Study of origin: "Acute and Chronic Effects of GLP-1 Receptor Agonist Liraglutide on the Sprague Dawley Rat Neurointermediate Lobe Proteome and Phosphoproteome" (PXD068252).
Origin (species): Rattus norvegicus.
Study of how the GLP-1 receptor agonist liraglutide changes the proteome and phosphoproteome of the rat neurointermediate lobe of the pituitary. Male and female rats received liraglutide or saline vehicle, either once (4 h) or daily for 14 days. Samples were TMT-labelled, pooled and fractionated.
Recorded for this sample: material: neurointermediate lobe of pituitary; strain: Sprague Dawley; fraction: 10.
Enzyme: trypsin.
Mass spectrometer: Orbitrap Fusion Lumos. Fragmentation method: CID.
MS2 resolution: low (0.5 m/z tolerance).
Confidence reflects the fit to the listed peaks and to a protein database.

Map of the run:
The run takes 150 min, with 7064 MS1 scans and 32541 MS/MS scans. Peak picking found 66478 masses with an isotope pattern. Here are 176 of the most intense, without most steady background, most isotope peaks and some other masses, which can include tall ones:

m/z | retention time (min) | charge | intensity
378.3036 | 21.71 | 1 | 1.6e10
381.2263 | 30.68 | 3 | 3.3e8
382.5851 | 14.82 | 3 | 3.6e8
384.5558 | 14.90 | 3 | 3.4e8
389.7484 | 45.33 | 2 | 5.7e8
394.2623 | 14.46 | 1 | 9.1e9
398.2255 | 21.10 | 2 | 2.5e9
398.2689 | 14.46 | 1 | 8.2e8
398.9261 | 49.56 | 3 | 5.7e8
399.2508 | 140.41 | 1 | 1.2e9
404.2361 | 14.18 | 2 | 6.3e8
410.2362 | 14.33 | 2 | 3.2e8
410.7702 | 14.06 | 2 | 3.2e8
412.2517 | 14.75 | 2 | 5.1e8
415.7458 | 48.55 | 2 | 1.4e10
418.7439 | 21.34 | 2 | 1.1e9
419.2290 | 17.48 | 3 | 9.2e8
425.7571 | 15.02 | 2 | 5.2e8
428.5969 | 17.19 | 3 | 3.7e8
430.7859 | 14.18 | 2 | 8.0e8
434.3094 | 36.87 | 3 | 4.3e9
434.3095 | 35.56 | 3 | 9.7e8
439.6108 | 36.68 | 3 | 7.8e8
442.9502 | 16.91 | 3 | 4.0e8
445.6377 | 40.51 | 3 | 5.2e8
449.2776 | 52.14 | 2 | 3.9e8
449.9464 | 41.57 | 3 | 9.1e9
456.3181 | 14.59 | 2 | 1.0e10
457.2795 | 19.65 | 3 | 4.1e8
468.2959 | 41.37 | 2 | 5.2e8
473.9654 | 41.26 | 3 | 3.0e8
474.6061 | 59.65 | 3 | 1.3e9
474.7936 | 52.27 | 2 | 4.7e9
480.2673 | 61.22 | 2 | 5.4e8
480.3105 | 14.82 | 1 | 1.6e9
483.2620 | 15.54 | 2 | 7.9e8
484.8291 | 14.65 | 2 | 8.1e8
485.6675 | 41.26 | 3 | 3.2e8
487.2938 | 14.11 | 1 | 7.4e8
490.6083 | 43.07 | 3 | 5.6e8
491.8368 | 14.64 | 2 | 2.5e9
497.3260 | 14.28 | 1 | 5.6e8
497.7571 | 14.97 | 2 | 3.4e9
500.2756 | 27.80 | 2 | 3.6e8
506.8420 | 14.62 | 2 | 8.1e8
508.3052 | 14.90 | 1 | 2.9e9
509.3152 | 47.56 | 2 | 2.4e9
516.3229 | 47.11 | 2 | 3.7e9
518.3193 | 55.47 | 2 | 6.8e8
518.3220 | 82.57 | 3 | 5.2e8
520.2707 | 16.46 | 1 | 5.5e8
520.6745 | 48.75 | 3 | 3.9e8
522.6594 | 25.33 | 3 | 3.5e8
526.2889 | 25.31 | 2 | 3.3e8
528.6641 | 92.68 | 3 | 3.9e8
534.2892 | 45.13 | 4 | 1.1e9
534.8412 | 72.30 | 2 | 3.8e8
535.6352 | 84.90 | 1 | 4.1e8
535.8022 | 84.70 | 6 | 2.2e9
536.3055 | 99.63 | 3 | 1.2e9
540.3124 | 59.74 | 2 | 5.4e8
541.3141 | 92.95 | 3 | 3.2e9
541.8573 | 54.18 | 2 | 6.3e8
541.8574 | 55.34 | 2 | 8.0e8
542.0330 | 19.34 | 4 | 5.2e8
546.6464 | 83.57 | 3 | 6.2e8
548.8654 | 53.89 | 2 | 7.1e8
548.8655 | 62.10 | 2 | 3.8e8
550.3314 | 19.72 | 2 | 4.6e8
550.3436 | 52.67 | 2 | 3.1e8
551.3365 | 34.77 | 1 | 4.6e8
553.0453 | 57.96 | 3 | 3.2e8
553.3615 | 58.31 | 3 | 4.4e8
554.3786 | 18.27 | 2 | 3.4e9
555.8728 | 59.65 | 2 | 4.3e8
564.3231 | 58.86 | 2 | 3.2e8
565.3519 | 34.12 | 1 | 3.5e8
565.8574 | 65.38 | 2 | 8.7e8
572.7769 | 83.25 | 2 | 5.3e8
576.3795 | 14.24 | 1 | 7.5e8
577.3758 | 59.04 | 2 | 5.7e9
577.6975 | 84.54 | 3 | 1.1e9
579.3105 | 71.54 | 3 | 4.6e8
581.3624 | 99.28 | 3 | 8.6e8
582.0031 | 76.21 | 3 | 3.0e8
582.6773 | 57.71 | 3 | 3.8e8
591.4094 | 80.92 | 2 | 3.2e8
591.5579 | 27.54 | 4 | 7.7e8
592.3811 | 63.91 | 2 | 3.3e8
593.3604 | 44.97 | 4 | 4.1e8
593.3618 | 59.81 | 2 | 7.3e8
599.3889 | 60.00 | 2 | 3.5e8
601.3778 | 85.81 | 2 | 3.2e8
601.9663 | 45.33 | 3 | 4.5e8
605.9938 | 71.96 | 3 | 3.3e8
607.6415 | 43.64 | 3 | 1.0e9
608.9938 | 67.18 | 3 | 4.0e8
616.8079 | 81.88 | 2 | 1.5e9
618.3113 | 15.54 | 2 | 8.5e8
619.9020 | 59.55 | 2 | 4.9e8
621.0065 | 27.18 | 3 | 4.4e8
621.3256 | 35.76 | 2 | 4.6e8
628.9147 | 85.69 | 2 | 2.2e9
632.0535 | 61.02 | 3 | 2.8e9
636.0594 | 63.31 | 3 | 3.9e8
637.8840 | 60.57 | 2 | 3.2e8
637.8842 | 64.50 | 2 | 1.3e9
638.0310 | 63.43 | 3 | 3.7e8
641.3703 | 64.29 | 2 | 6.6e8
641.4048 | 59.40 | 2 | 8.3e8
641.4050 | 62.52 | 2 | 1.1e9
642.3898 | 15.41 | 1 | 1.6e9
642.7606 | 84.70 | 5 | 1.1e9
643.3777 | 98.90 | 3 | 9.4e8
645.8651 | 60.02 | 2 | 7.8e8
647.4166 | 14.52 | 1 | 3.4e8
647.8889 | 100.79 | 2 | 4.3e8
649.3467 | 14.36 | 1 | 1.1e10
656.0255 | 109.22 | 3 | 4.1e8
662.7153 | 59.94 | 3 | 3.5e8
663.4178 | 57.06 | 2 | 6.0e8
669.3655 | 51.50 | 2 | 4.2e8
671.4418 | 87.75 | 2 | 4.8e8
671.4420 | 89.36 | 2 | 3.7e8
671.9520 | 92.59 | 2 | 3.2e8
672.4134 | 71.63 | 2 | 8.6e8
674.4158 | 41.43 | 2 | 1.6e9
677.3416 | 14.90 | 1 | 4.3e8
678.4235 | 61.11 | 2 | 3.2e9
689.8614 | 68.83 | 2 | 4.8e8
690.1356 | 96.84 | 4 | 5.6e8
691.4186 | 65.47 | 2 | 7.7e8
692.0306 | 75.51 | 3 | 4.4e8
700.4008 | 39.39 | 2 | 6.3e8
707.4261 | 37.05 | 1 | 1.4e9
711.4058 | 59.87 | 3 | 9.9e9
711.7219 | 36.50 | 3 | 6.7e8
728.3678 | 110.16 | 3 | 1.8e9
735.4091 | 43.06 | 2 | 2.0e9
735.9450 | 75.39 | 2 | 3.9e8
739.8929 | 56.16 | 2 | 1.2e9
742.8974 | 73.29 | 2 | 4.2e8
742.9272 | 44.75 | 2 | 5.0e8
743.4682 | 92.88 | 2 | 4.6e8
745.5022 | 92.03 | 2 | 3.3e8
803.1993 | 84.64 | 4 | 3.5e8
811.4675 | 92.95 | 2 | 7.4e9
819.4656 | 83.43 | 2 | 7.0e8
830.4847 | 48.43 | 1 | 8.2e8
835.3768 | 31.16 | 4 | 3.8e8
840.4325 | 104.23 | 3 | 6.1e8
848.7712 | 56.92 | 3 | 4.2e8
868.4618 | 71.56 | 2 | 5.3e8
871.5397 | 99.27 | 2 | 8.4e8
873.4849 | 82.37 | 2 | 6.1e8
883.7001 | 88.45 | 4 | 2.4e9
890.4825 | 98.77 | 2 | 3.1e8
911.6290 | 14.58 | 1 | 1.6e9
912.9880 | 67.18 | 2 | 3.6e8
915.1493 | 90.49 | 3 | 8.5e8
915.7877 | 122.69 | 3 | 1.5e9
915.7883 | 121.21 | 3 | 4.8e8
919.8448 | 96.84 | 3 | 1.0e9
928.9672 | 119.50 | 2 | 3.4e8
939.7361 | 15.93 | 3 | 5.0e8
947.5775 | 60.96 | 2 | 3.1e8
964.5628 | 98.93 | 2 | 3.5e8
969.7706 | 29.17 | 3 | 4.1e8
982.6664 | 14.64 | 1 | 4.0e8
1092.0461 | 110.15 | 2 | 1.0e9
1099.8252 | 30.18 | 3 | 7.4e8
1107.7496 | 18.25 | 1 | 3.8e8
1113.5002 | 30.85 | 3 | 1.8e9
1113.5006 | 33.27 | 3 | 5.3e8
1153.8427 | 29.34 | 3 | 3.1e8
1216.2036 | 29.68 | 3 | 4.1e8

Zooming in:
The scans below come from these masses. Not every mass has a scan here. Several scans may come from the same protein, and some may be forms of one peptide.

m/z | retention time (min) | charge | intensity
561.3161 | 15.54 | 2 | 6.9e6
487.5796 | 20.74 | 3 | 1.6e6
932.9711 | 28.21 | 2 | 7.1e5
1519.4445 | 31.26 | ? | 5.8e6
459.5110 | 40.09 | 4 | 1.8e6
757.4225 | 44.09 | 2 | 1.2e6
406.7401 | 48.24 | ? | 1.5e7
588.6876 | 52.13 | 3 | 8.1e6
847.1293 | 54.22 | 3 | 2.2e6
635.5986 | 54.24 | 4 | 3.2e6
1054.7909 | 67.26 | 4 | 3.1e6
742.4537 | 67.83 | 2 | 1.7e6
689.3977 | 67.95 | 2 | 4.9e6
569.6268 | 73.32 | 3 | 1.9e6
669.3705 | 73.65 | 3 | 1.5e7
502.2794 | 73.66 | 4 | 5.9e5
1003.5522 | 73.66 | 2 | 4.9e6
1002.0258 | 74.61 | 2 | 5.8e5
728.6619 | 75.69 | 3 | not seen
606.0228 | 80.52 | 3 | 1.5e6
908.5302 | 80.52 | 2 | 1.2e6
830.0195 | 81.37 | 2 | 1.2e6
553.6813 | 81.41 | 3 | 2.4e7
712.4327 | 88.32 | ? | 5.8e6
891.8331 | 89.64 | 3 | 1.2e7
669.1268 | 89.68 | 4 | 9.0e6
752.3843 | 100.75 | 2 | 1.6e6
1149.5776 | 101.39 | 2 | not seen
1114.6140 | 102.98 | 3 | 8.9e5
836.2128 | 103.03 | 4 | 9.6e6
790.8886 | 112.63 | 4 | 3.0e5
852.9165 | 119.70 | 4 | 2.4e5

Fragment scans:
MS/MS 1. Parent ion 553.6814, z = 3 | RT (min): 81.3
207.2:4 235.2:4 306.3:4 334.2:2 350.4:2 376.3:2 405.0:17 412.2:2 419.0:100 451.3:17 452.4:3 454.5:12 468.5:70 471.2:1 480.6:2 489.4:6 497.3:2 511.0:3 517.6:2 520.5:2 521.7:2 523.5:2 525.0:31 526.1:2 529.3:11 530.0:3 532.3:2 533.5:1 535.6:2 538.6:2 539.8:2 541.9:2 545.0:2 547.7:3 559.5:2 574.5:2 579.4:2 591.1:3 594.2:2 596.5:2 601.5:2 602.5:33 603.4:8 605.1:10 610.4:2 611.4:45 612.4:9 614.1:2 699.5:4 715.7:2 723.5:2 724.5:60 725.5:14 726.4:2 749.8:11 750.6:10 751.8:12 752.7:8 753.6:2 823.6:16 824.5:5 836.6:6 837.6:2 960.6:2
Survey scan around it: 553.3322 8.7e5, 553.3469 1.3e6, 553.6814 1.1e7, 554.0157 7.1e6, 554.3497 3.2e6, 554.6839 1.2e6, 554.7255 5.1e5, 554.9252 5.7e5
Identified fragments: 451.3: y1; 611.4: y2; 306.3: y2 2+; 724.5: y3; 823.6: y4; 960.6: y5; 529.3: y6 2+; 489.4: b2; 602.5: b3; 699.5: b4; 350.4: b4 2+; 836.6: b5; 419.0: b5 2+; 468.5: b6 2+; 525.0: b7 2+; 605.1: b8 2+; 547.7: prec-H2O 3+; 452.4: y1 isotope; 603.4: b3 isotope; 612.4: y2 isotope; 725.5: y3 isotope; 824.5: y4 isotope; 837.6: b5 isotope
Top hit: [TMTpro]-ALLPHVLC[Carbamidomethyl]K[TMTpro] 99%

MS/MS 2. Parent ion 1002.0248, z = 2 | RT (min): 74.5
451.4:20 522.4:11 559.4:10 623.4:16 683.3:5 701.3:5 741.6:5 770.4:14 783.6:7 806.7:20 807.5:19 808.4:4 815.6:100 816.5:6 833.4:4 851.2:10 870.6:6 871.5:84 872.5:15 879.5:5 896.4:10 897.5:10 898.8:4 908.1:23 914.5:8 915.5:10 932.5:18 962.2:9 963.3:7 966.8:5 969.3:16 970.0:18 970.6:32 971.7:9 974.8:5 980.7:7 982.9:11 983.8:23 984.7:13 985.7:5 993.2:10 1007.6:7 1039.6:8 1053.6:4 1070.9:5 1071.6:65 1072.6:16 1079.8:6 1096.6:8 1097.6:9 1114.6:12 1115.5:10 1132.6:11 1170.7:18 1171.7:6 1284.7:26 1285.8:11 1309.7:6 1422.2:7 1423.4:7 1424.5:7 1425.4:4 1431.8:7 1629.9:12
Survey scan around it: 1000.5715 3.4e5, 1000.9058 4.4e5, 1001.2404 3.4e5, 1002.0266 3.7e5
Identified fragments: 451.4: y1; 522.4: y2; 623.4: y3; 770.4: y4; 871.5: y5; 970.6: y6; 1071.6: y7; 1170.7: y8; 1284.7: y9; 1431.8: y10; 1629.9: y12; 815.6: y12 2+; 851.2: y13 2+; 879.5: y14 2+; 908.1: y15 2+; 833.4: b9; 932.5: b10; 1132.6: b12; 1053.6: y7-H2O; 806.7: y12-H2O 2+; 870.6: y14-H2O 2+; 701.3: b8-H2O; 914.5: b10-H2O; 915.5: b10-NH3; 1114.6: b12-H2O; 993.2: prec-H2O 2+; 872.5: y5 isotope; 971.7: y6 isotope; 1072.6: y7 isotope; 1171.7: y8 isotope; 1285.8: y9 isotope
Top hit: STGGAPTFNVTVTM[Oxidation]TAK[TMTpro] 99%

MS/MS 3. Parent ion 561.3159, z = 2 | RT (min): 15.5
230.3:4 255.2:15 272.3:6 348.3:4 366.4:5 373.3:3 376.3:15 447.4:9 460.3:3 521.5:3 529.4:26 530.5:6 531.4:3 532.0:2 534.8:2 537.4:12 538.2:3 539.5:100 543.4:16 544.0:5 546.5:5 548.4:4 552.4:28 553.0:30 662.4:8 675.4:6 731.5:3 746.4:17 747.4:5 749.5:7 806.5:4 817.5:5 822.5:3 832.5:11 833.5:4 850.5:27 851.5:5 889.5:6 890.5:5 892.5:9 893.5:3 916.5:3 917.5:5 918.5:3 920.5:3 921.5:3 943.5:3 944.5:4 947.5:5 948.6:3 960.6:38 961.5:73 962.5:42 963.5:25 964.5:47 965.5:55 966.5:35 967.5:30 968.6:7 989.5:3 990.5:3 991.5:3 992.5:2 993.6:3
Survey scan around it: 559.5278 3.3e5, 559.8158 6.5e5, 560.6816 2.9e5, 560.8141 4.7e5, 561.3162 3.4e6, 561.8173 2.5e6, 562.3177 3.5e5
Identified fragments: 272.3: y2; 373.3: y3; 460.3: y4; 675.4: y6; 746.4: y7; 376.3: b1; 447.4: b2; 548.4: b3; 662.4: b4; 749.5: b5; 850.5: b6; 947.5: b7; 255.2: y2-NH3; 731.5: b5-H2O; 832.5: b6-H2O; 348.3: a1; 822.5: a6; 552.4: prec-H2O 2+; 747.4: y7 isotope; 851.5: b6 isotope; 948.6: b7 isotope
Top hit: [TMTpro]-AATNSTPR 99%

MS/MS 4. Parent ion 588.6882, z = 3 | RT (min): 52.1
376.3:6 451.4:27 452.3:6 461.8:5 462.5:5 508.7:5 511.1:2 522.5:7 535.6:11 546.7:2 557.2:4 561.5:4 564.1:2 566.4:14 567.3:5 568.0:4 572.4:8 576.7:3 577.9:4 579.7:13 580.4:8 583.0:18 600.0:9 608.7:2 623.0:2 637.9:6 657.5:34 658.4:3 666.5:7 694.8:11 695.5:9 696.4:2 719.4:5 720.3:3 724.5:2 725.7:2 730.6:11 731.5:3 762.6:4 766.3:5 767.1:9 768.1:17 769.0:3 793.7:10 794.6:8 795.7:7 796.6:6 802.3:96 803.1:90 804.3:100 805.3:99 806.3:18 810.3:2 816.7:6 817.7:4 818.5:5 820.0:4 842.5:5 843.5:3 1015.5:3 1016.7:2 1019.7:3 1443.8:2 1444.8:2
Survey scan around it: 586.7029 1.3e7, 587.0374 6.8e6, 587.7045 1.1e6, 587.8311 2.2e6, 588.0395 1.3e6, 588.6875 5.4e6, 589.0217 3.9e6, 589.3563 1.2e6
Identified fragments: 451.4: y1; 566.4: y2; 695.5: y3; 842.5: y4; 637.9: y5 2+; 694.8: y6 2+; 376.3: b1; 535.6: b4 2+; 600.0: b5 2+; 657.5: b6 2+; 583.0: prec-H2O 3+; 452.3: y1 isotope; 567.3: y2 isotope; 696.4: y3 isotope; 843.5: y4 isotope
Top hit: [TMTpro]-ANK[TMTpro]FEDK[TMTpro] 99%

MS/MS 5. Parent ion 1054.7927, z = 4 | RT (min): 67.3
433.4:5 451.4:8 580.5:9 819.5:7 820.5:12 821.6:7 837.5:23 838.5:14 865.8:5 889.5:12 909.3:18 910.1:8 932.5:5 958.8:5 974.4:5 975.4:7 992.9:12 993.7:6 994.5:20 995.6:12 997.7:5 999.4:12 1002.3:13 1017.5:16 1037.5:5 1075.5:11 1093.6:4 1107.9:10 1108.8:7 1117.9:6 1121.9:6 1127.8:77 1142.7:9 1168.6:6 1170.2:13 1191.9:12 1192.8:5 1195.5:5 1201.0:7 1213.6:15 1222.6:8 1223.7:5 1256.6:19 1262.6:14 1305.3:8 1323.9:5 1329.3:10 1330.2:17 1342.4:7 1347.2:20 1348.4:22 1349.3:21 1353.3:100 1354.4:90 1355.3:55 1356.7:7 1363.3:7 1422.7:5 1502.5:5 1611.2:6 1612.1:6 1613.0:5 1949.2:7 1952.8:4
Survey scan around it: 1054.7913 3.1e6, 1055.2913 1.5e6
Identified fragments: 451.4: y1; 580.5: y2; 837.5: y4; 1168.6: y7; 865.8: y9 2+; 909.3: y10 2+; 958.8: y11 2+; 1002.3: y12 2+; 889.5: y15 3+; 932.5: y16 3+; 975.4: y17 3+; 994.5: b7; 1093.6: b8; 1222.6: b9; 1422.7: b11; 1107.9: b15 2+; 1201.0: b17 2+; 1170.2: b24 3+; 819.5: y4-H2O; 820.5: y4-NH3; 1075.5: b8-H2O; 992.9: b13 2+ or y18-H2O 3+; 821.6: y4-NH3 isotope; 838.5: y4 isotope; 995.6: b7 isotope; 1223.7: b9 isotope
Top hit: [TMTpro]-QSNASSDVEAEEK[TMTpro]ETSVSK[TMTpro]EDTDQEEK[TMTpro] 99%

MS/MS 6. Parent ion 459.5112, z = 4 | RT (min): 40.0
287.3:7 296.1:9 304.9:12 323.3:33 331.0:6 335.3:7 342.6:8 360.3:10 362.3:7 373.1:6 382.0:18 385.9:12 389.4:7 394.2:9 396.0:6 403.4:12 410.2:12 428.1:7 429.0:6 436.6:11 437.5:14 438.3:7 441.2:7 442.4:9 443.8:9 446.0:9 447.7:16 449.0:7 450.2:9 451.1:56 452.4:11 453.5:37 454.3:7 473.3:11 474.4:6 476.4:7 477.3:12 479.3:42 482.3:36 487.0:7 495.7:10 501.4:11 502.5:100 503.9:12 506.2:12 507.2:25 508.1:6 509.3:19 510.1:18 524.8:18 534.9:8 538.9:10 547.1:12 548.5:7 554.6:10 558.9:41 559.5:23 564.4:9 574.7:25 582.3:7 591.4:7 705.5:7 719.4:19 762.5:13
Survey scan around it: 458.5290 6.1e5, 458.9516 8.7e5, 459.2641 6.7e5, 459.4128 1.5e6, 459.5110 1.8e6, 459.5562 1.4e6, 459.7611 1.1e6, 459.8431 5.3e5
Identified fragments: 389.4: y3; 762.5: y6; 382.0: y6 2+; 446.0: y7 2+; 502.5: y8 2+; 558.9: y9 2+; 362.3: b1; 477.3: b2; 591.4: b3; 719.4: b4; 473.3: b6 2+
Top hit: [TMTpro]-GDNQILQHHVLTR 98%

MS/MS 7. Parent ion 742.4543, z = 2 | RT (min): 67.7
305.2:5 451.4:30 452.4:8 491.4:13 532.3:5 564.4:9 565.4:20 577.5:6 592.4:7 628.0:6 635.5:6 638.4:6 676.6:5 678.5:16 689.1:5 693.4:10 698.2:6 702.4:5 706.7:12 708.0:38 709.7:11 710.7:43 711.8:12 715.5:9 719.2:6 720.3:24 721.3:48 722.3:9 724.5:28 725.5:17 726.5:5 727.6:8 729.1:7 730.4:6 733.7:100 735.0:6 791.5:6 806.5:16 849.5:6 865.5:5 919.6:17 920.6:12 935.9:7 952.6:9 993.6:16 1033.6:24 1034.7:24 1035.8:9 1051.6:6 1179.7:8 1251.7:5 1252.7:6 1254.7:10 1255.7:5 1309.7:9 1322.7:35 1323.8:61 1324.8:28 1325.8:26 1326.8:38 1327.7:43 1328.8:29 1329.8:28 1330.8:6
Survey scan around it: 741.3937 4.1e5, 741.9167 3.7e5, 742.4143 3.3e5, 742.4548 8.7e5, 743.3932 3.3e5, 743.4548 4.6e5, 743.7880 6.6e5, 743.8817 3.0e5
Identified fragments: 451.4: y1; 565.4: y2; 678.5: y3; 791.5: y4; 993.6: y6; 491.4: b2; 592.4: b3; 693.4: b4; 806.5: b5; 919.6: b6; 1033.6: b7; 564.4: a3; 733.7: prec-H2O 2+; 452.4: y1 isotope; 920.6: b6 isotope
Top hit: [TMTpro]-GETTLLNK[TMTpro] 98%

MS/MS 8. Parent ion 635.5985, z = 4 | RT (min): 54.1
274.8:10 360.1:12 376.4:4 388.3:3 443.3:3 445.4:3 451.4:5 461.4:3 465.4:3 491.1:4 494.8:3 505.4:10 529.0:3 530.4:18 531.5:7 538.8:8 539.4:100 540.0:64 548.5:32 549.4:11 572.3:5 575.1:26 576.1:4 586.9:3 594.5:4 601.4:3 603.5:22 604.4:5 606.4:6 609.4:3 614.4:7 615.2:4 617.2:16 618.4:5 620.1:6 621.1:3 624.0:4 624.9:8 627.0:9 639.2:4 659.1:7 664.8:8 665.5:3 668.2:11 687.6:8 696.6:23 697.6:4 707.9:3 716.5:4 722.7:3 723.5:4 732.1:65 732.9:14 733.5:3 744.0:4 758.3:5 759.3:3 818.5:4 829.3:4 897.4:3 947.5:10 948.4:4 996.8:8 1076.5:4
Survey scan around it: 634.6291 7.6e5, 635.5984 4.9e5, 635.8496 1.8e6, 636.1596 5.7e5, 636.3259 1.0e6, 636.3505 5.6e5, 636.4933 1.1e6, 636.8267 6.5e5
Identified fragments: 451.4: y1; 548.5: y2; 274.8: y2 2+; 668.2: y7 2+; 376.4: b1; 505.4: b2; 818.5: b5; 947.5: b6; 1076.5: b7; 538.8: b7 2+; 603.5: b8 2+; 696.6: b10 2+; 732.1: b11 2+; 996.8: b13 2+; 606.4: a3; 575.1: y5 2+ or y10 3+; 549.4: y2 isotope; 948.4: b6 isotope
Top hit: [TMTpro]-AEEPSEEEADAPK[TMTpro]PK[TMTpro] 99%

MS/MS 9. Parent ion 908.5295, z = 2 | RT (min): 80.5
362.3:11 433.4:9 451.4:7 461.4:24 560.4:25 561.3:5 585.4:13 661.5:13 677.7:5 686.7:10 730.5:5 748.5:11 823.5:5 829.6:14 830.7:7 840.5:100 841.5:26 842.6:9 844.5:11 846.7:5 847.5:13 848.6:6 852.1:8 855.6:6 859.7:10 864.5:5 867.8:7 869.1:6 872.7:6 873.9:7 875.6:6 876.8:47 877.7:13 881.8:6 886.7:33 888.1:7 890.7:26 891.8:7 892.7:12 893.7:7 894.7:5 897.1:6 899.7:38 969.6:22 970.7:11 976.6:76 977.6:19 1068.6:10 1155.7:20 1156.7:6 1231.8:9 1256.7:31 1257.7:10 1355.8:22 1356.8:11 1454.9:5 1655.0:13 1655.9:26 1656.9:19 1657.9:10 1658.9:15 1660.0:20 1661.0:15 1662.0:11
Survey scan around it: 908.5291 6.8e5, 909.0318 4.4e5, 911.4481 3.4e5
Identified fragments: 585.4: y5; 840.5: y8; 969.6: y9; 1068.6: y10; 1155.7: y11; 1256.7: y12; 1355.8: y13; 1454.9: y14; 362.3: b1; 461.4: b2; 560.4: b3; 661.5: b4; 748.5: b5; 847.5: b6; 976.6: b7; 1231.8: b10; 823.5: y8-NH3; 730.5: b5-H2O; 829.6: b6-H2O; 433.4: a2; 899.7: prec-H2O 2+; 561.3: b3 isotope; 830.7: b6-H2O isotope; 841.5: y8 isotope; 848.6: b6 isotope; 970.7: y9 isotope; 977.6: b7 isotope; 1156.7: y11 isotope; 1257.7: y12 isotope; 1356.8: y13 isotope
Top hit: [TMTpro]-GVVTSVEPGTPTVLR 99%

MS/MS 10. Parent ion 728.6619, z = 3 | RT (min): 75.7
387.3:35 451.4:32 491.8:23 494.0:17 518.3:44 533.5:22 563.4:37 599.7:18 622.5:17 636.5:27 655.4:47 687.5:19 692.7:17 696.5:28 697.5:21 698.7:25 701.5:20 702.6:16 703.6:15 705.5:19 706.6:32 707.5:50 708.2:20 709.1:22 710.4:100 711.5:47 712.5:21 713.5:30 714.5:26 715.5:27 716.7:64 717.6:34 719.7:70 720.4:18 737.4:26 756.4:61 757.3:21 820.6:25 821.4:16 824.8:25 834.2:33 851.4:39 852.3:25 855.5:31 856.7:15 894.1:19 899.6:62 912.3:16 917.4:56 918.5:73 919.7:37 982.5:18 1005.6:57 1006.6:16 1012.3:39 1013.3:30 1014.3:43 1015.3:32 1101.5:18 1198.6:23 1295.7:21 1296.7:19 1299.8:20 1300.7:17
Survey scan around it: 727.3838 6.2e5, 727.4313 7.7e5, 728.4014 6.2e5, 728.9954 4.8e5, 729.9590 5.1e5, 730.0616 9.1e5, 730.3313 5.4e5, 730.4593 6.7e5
Identified fragments: 387.3: y3; 518.3: y4; 655.4: y5; 756.4: y6; 855.5: y7; 494.0: y8 2+; 1101.5: y9; 622.5: b3; 737.4: b4; 851.4: b5; 982.5: b6; 1198.6: b8; 599.7: b8 2+; 834.2: b12 2+; 899.6: b13 2+; 1005.6: b15 2+; 757.3: y6 isotope; 852.3: b5 isotope
Top hit: [TMTpro]-TSEDNMTDMVTHMPDR 99%

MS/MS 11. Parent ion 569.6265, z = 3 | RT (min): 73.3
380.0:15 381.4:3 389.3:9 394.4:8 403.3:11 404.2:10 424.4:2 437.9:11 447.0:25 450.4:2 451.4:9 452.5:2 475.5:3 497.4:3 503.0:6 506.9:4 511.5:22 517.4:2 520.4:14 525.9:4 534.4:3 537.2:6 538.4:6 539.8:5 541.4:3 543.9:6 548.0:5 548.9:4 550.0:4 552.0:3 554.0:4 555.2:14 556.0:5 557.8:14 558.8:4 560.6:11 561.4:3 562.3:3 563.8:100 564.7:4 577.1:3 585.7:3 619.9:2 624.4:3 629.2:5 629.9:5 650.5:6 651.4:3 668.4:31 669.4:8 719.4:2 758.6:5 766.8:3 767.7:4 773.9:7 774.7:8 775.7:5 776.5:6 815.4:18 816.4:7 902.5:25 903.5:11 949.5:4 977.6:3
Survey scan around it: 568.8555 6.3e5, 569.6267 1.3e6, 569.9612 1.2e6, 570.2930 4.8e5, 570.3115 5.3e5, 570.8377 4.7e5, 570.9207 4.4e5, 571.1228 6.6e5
Identified fragments: 555.2: y4; 815.4: y6; 902.5: y7; 403.3: b4 2+; 447.0: b5 2+; 537.2: y4-H2O; 437.9: b5-H2O 2+; 511.5: b6-H2O 2+ or y8-H2O 2+; 520.4: y8 2+ or b6 2+; 668.4: b3 or y5; 563.8: prec-H2O 3+; 556.0: y4 isotope; 816.4: y6 isotope; 903.5: y7 isotope
Top hit: [TMTpro]-VYTHSFLC[Carbamidomethyl]YGR 99%

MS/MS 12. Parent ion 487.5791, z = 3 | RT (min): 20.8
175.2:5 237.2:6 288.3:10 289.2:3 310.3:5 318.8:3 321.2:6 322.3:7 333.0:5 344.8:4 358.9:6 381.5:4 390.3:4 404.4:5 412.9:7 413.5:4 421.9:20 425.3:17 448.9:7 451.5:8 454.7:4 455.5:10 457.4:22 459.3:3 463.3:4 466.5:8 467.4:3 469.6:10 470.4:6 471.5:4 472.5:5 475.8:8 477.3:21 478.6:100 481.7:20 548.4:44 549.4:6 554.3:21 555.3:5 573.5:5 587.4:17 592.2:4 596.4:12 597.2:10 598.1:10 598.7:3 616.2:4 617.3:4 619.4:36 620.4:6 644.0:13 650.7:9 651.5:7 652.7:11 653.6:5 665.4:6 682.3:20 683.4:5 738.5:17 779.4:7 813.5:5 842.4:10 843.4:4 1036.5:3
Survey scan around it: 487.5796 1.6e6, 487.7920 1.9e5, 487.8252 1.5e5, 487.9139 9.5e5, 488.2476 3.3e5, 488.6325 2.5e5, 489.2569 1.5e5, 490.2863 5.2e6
Identified fragments: 175.2: y1; 288.3: y2; 425.3: y3; 554.3: y4; 682.3: y5; 842.4: y6; 421.9: y6 2+; 457.4: y7 2+; 477.3: b2; 548.4: b3; 619.4: b4; 779.4: b5; 390.3: b5 2+; 1036.5: b7; 587.4: b8 2+; 644.0: b9 2+; 665.4: y5-NH3; 459.3: b2-H2O; 481.7: prec-H2O 3+; 549.4: b3 isotope; 555.3: y4 isotope; 620.4: b4 isotope; 683.4: y5 isotope; 843.4: y6 isotope
Top hit: [TMTpro]-GN[Deamidated]AAC[Carbamidomethyl]QEHLR 95%

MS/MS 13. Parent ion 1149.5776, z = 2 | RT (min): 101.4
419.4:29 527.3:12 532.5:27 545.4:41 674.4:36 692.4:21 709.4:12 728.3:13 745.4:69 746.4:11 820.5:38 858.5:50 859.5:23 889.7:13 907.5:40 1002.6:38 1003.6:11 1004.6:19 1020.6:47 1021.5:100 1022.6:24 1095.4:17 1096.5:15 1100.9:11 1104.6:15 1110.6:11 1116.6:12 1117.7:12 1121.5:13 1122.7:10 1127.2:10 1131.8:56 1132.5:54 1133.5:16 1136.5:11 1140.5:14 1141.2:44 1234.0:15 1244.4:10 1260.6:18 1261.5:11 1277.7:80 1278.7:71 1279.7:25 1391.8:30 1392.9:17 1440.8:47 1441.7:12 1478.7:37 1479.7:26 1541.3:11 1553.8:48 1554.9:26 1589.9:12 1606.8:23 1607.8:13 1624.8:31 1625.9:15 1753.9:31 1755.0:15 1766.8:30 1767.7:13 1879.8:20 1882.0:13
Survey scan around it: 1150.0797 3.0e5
Identified fragments: 545.4: y4; 674.4: y5; 745.4: y6; 858.5: y7; 1021.5: y8; 1278.7: y10; 1391.8: y11; 1478.7: y12; 1606.8: y13; 1766.8: y14; 1879.8: y15; 419.4: b1; 532.5: b2; 692.4: b3; 820.5: b4; 907.5: b5; 1020.6: b6; 1277.7: b8; 1440.8: b9; 1553.8: b10; 1624.8: b11; 1753.9: b12; 1882.0: b13; 527.3: y4-H2O; 728.3: y6-NH3; 1589.9: y13-NH3; 1002.6: b6-H2O; 1260.6: y10-H2O or b8-NH3; 1140.5: prec-H2O 2+; 746.4: y6 isotope; 859.5: y7 isotope; 1022.6: y8 isotope; 1279.7: y10 isotope; 1392.9: y11 isotope; 1441.7: b9 isotope; 1479.7: y12 isotope; 1554.9: b10 isotope; 1607.8: y13 isotope; 1625.9: b11 isotope; 1755.0: b12 isotope; 1767.7: y14 isotope
Top hit: [TMTpro]-NLC[Carbamidomethyl]QSLQEYLAEQNQR 99%

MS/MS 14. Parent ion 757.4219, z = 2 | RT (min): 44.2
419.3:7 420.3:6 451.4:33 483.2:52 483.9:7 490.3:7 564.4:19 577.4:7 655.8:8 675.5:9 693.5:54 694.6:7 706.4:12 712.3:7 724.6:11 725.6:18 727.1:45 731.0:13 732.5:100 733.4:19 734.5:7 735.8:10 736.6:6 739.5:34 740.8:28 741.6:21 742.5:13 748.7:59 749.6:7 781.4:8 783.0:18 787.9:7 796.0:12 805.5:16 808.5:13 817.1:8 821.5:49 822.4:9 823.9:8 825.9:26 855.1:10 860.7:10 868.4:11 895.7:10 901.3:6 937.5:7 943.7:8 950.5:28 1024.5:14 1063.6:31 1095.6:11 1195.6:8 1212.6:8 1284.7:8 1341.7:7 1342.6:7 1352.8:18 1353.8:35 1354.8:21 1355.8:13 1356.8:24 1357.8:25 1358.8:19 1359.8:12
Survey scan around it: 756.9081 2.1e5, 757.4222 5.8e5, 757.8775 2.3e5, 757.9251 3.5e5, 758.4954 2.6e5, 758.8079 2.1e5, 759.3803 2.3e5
Identified fragments: 451.4: y1; 564.4: y2; 693.5: y3; 808.5: y4; 937.5: y5; 1024.5: y6; 1095.6: y7; 419.3: b1; 490.3: b2; 577.4: b3; 706.4: b4; 821.5: b5; 950.5: b6; 1063.6: b7; 675.5: y3-H2O; 748.7: prec-H2O 2+; 694.6: y3 isotope; 822.4: b5 isotope
Top hit: [TMTpro]-NASEDEIK[TMTpro] 99%

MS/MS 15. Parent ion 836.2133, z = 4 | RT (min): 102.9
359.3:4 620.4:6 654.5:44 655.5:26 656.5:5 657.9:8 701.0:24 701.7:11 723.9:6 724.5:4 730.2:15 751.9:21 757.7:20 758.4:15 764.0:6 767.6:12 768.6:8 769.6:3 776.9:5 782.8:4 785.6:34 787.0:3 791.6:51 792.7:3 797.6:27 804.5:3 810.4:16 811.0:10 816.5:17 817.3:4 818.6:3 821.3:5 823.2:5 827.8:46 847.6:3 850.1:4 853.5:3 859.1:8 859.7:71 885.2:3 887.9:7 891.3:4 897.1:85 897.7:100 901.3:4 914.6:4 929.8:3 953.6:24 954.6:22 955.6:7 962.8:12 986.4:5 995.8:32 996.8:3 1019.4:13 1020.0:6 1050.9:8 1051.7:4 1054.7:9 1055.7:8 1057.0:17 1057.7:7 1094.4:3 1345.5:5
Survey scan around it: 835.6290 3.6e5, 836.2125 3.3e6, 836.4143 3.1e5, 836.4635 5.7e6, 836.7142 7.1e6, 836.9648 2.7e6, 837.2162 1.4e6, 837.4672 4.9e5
Identified fragments: 359.3: y3; 654.5: y6; 767.6: y7; 953.6: y9; 1054.7: y10; 827.8: b9 2+; 901.3: b10 2+; 986.4: b12 2+; 701.0: b13 3+; 1094.4: b14 2+; 816.5: b17 3+; 897.1: b19 3+; 1057.0: b24 3+; 757.7: y21 3+ or b15-H2O 3+
Top hit: [TMTpro]-K[TMTpro]TFSHELSDFGLESTTGEIPVVAIR 99%

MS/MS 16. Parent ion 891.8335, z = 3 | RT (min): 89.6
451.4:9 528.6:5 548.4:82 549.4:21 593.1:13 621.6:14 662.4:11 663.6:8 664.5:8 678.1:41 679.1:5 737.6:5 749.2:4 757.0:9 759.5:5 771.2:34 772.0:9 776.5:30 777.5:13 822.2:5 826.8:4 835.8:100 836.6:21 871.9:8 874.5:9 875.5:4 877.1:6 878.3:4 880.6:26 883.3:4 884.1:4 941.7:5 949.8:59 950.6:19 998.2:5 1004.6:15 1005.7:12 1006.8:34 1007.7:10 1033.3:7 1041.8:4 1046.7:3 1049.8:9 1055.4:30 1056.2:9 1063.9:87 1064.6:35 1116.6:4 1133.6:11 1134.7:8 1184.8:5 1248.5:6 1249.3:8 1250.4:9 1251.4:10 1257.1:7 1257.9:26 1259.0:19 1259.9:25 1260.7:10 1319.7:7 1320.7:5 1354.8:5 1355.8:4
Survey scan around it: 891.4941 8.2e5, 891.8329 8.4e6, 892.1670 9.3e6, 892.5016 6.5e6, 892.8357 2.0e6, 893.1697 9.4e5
Identified fragments: 451.4: y1; 548.4: y2; 662.4: y3; 776.5: y4; 1004.6: y6; 1133.6: y7; 1319.7: y8; 737.6: b1; 941.7: b3; 528.6: b4 2+; 1184.8: b5; 593.1: b5 2+; 621.6: b6 2+; 1354.8: b7; 678.1: b7 2+; 771.2: b8 2+; 835.8: b9 2+; 949.8: b11 2+; 1006.8: b12 2+; 1063.9: b13 2+; 759.5: y4-NH3; 874.5: y5-NH3; 1116.6: y7-NH3; 549.4: y2 isotope; 875.5: y5-NH3 isotope; 1005.7: y6 isotope; 1134.7: y7 isotope; 1320.7: y8 isotope; 1355.8: b7 isotope
Top hit: [TMTpro]-K[TMTpro]GFNEGLWEIDNNPK[TMTpro] 99%

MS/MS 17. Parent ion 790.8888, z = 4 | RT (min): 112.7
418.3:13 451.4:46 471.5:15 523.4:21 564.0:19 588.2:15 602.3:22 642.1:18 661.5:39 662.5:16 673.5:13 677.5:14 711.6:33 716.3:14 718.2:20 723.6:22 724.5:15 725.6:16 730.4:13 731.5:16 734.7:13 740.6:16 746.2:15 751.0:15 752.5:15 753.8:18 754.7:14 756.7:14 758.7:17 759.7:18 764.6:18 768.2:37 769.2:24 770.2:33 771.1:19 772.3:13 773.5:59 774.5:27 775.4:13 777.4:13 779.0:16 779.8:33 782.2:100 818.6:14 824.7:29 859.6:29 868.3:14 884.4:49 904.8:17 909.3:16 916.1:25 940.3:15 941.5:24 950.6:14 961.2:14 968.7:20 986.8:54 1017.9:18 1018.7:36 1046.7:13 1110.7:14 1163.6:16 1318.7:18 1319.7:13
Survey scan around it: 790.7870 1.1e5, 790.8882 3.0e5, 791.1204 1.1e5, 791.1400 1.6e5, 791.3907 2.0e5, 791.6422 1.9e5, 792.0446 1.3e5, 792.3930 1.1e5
Identified fragments: 451.4: y1; 602.3: y2; 673.5: y3; 730.4: y4; 884.4: y6; 941.5: y7; 471.5: y7 2+; 564.0: y10 2+; 642.1: y12 2+; 677.5: y13 2+; 418.3: b1; 859.6: b5; 661.5: b9 2+; 904.8: b13 2+; 940.3: b14 2+; 968.7: b15 2+; 1046.7: b17 2+; 1110.7: b19 2+
Top hit: [TMTpro]-LQEALDAEM[Oxidation]LEDEAGVGGAGPGGAC[Trioxidation]K[TMTpro] 40%; something unlisted 60%

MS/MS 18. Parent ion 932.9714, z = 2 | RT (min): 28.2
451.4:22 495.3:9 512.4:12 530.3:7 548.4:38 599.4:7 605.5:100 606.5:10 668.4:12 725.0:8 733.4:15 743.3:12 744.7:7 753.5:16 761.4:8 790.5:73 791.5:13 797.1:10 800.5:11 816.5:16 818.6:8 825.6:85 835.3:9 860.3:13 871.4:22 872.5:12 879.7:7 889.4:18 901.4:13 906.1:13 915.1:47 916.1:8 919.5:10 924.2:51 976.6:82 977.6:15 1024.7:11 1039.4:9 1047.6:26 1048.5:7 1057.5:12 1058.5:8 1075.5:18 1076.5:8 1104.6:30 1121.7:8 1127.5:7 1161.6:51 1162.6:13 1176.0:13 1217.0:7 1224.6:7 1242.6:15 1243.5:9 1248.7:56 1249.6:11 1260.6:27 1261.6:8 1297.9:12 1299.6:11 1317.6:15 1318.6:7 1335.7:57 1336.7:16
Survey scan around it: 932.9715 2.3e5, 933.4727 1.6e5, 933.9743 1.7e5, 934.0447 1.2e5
Identified fragments: 451.4: y1; 548.4: y2; 605.5: y3; 733.4: y4; 790.5: y5; 919.5: y6; 976.6: y7; 1047.6: y8; 1104.6: y9; 1161.6: y10; 1248.7: y11; 1335.7: y12; 668.4: y12 2+; 725.0: y13 2+; 753.5: y14 2+; 797.1: y15 2+; 825.6: y16 2+; 530.3: b6; 761.4: b9; 889.4: b11; 1075.5: b13; 1260.6: b15; 1317.6: b16; 744.7: y14-H2O 2+; 512.4: b6-H2O; 599.4: b7-H2O; 743.3: b9-H2O; 871.4: b11-H2O; 1057.5: b13-H2O; 1242.6: b15-H2O; 1299.6: b16-H2O; 924.2: prec-H2O 2+; 606.5: y3 isotope; 791.5: y5 isotope; 872.5: b11-H2O isotope; 977.6: y7 isotope; 1048.5: y8 isotope; 1076.5: b13 isotope; 1162.6: y10 isotope; 1249.6: y11 isotope; 1261.6: b15 isotope; 1318.6: b16 isotope; 1336.7: y12 isotope
Top hit: SQGSGLSSGGAGEGQGPK[TMTpro] 99%

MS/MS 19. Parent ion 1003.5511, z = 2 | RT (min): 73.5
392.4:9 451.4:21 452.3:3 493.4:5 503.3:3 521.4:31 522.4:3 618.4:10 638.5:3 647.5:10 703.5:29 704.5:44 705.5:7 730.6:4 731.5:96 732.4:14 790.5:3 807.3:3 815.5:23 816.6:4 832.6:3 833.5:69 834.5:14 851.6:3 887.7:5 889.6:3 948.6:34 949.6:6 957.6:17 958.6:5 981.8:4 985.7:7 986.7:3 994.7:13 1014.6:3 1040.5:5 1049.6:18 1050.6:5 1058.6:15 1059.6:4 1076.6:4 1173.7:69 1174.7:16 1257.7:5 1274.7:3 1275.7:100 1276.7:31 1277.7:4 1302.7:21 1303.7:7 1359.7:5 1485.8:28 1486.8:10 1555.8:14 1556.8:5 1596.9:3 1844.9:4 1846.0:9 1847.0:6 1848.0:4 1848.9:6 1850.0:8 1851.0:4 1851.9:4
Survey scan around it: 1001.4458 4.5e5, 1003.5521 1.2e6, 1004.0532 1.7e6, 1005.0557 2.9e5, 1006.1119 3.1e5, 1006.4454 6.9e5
Identified fragments: 451.4: y1; 647.5: y3; 704.5: y4; 833.5: y5; 948.6: y6; 1049.6: y7; 1275.7: y9; 638.5: y9 2+; 1485.8: y11; 392.4: b1; 521.4: b2; 618.4: b3; 731.5: b4; 957.6: b6; 1058.6: b7; 1173.7: b8; 1302.7: b9; 1359.7: b10; 1555.8: b12; 815.5: y5-H2O; 1257.7: y9-H2O; 1596.9: y12-H2O; 503.3: b2-H2O; 1040.5: b7-H2O; 493.4: a2; 703.5: a4; 1274.7: a9; 994.7: prec-H2O 2+; 452.3: y1 isotope; 522.4: b2 isotope; 705.5: y4 isotope; 732.4: b4 isotope; 834.5: y5 isotope; 949.6: y6 isotope; 958.6: b6 isotope; 1050.6: y7 isotope; 1059.6: b7 isotope; 1174.7: b8 isotope; 1276.7: y9 isotope; 1303.7: b9 isotope; 1486.8: y11 isotope; 1556.8: b12 isotope
Top hit: [TMTpro]-SEPIPETN[Deamidated]EGPVK[TMTpro] 99%

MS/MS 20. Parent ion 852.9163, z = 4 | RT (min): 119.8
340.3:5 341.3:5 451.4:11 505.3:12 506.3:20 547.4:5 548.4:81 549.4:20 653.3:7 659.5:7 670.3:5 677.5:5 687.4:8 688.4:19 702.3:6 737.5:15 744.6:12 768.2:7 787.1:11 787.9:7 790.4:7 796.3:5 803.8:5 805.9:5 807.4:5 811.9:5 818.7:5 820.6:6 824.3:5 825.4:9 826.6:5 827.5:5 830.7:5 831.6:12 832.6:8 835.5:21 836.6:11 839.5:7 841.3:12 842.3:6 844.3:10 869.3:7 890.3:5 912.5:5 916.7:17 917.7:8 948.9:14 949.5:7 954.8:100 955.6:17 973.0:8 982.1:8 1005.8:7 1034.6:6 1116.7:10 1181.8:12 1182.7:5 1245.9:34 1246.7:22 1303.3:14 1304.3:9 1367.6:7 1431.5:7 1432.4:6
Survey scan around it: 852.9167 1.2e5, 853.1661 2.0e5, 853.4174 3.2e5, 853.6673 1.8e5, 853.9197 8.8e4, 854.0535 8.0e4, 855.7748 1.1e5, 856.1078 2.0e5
Identified fragments: 451.4: y1; 548.4: y2; 796.3: b4; 737.5: b10 2+; 787.1: b11 2+; 916.7: b13 2+; 982.1: b14 2+; 1181.8: b17 2+; 1245.9: b18 2+; 1303.3: b19 2+; 1431.5: b21 2+; 659.5: y3-NH3; 973.0: b14-H2O 2+; 653.3: a3; 549.4: y2 isotope
Top hit: [TMTpro]-NYVDQYSEVAVQMMMHMQDQQPK[TMTpro] 90%

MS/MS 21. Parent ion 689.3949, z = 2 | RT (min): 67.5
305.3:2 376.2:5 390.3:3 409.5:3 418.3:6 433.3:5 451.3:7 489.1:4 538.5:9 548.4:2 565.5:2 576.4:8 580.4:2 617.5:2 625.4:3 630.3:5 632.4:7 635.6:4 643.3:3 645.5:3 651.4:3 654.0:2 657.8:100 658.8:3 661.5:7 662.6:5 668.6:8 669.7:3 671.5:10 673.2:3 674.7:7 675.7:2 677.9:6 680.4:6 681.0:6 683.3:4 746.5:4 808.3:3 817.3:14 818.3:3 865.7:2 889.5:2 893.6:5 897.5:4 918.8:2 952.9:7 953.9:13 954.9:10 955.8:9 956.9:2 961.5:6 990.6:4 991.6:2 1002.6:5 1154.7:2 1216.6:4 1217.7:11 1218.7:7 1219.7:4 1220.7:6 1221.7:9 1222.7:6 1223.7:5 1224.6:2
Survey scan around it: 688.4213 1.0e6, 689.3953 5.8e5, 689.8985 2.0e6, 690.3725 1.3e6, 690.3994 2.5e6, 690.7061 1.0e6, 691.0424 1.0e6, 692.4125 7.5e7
Identified fragments: 632.4: y6; 889.5: y8; 1002.6: y9; 376.2: b1; 617.5: b3; 746.5: b4; 893.6: b5; 990.6: b6; 991.6: b6 isotope
Top hit: [TMTpro]-ALQEFPAAAR 90%

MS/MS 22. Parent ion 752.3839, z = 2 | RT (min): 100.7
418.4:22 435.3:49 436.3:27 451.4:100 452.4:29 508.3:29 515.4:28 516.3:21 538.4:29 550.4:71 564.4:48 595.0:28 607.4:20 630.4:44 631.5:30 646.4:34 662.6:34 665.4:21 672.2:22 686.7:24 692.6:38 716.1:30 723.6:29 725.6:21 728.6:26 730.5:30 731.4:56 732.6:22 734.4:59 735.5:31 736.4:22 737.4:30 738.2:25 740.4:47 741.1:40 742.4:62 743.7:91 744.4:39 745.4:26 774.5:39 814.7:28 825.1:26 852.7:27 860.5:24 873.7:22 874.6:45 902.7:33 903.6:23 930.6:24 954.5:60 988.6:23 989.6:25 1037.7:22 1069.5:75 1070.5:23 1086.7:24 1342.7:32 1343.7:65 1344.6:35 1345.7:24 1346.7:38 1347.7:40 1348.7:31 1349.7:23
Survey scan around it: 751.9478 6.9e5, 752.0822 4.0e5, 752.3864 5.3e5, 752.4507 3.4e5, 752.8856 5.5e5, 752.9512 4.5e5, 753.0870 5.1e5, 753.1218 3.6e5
Identified fragments: 435.3: y3; 550.4: y4; 665.4: y5; 436.3: b1; 564.4: b2; 692.6: b3; 954.5: b5; 1069.5: b6; 418.4: y3-NH3; 743.7: prec-H2O 2+; 1070.5: b6 isotope
Top hit: [TMTpro]-MQQFDDLFR 98%

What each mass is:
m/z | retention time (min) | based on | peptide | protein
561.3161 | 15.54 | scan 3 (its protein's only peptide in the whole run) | [TMTpro]-AATNSTPR | Jpt2 (rests on one peptide)
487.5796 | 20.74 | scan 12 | [TMTpro]-GN[Deamidated]AAC[Carbamidomethyl]QEHLR | Eprs1
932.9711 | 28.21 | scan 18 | SQGSGLSSGGAGEGQGPK[TMTpro] | Eprs1
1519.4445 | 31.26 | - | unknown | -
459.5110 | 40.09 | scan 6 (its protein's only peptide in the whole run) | [TMTpro]-GDNQILQHHVLTR | Ston2 (rests on one peptide)
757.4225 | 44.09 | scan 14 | [TMTpro]-NASEDEIK[TMTpro] | Dnajc7
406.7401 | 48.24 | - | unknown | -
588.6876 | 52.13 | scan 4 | [TMTpro]-ANK[TMTpro]FEDK[TMTpro] | Pdia3
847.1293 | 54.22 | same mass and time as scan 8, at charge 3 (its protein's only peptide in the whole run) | [TMTpro]-AEEPSEEEADAPK[TMTpro]PK[TMTpro] | Ddx21 (rests on one peptide)
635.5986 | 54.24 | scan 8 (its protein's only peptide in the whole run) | [TMTpro]-AEEPSEEEADAPK[TMTpro]PK[TMTpro] | Ddx21 (rests on one peptide)
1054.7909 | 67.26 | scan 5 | [TMTpro]-QSNASSDVEAEEK[TMTpro]ETSVSK[TMTpro]EDTDQEEK[TMTpro] | Psip1
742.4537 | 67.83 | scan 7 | [TMTpro]-GETTLLNK[TMTpro] | Vcam1
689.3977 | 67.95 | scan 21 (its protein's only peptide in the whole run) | [TMTpro]-ALQEFPAAAR | Jmjd7 (rests on one peptide)
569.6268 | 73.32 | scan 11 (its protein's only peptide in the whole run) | [TMTpro]-VYTHSFLC[Carbamidomethyl]YGR | Entpd2 (rests on one peptide)
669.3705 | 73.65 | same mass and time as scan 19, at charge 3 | [TMTpro]-SEPIPETN[Deamidated]EGPVK[TMTpro] | Pdia3
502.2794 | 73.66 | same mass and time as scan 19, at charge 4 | [TMTpro]-SEPIPETN[Deamidated]EGPVK[TMTpro] | Pdia3
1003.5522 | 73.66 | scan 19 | [TMTpro]-SEPIPETN[Deamidated]EGPVK[TMTpro] | Pdia3
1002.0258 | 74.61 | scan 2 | STGGAPTFNVTVTM[Oxidation]TAK[TMTpro] | Pfn1
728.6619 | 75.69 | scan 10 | [TMTpro]-TSEDNMTDMVTHMPDR | Arhgap23
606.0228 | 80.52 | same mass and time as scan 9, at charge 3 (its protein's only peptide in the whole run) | [TMTpro]-GVVTSVEPGTPTVLR | Ncor2 (rests on one peptide)
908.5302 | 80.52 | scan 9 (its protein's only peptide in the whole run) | [TMTpro]-GVVTSVEPGTPTVLR | Ncor2 (rests on one peptide)
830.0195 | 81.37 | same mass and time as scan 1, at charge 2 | [TMTpro]-ALLPHVLC[Carbamidomethyl]K[TMTpro] | Hnrnpul2
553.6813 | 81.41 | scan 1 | [TMTpro]-ALLPHVLC[Carbamidomethyl]K[TMTpro] | Hnrnpul2
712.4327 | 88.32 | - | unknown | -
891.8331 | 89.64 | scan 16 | [TMTpro]-K[TMTpro]GFNEGLWEIDNNPK[TMTpro] | Psip1
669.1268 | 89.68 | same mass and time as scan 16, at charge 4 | [TMTpro]-K[TMTpro]GFNEGLWEIDNNPK[TMTpro] | Psip1
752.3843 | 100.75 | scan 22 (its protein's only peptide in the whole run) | [TMTpro]-MQQFDDLFR | St6galnac6 (rests on one peptide)
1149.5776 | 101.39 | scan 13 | [TMTpro]-NLC[Carbamidomethyl]QSLQEYLAEQNQR | Psap
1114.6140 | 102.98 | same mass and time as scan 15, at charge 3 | [TMTpro]-K[TMTpro]TFSHELSDFGLESTTGEIPVVAIR | Pdia3
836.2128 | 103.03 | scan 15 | [TMTpro]-K[TMTpro]TFSHELSDFGLESTTGEIPVVAIR | Pdia3
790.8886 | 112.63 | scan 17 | [TMTpro]-LQEALDAEM[Oxidation]LEDEAGVGGAGPGGAC[Trioxidation]K[TMTpro] (only a guess) | Hnrnpul2, if the peptide is right
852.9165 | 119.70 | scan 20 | [TMTpro]-NYVDQYSEVAVQMMMHMQDQQPK[TMTpro] | a variant or close relative of Psap

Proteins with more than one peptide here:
- Scans 4, 15 and 19: 3 peptides of Protein disulfide-isomerase A3 (Pdia3, P11598). These scans cover residues 212-218, 305-329 and 367-379 of its 505 residues.
- Scans 5 and 16: 2 peptides of PC4 and SFRS1-interacting protein (Psip1, Q812D1). These scans cover residues 75-89 and 101-127 of its 528 residues.
- Scans 12 and 18: 2 peptides of Bifunctional glutamate/proline--tRNA ligase (Eprs1, A0A8I6GJ92). These scans cover residues 130-139 and 999-1016 of its 1519 residues.
- Scans 13 and 20: 2 peptides of Prosaposin (Psap, P10960) or of its close relatives.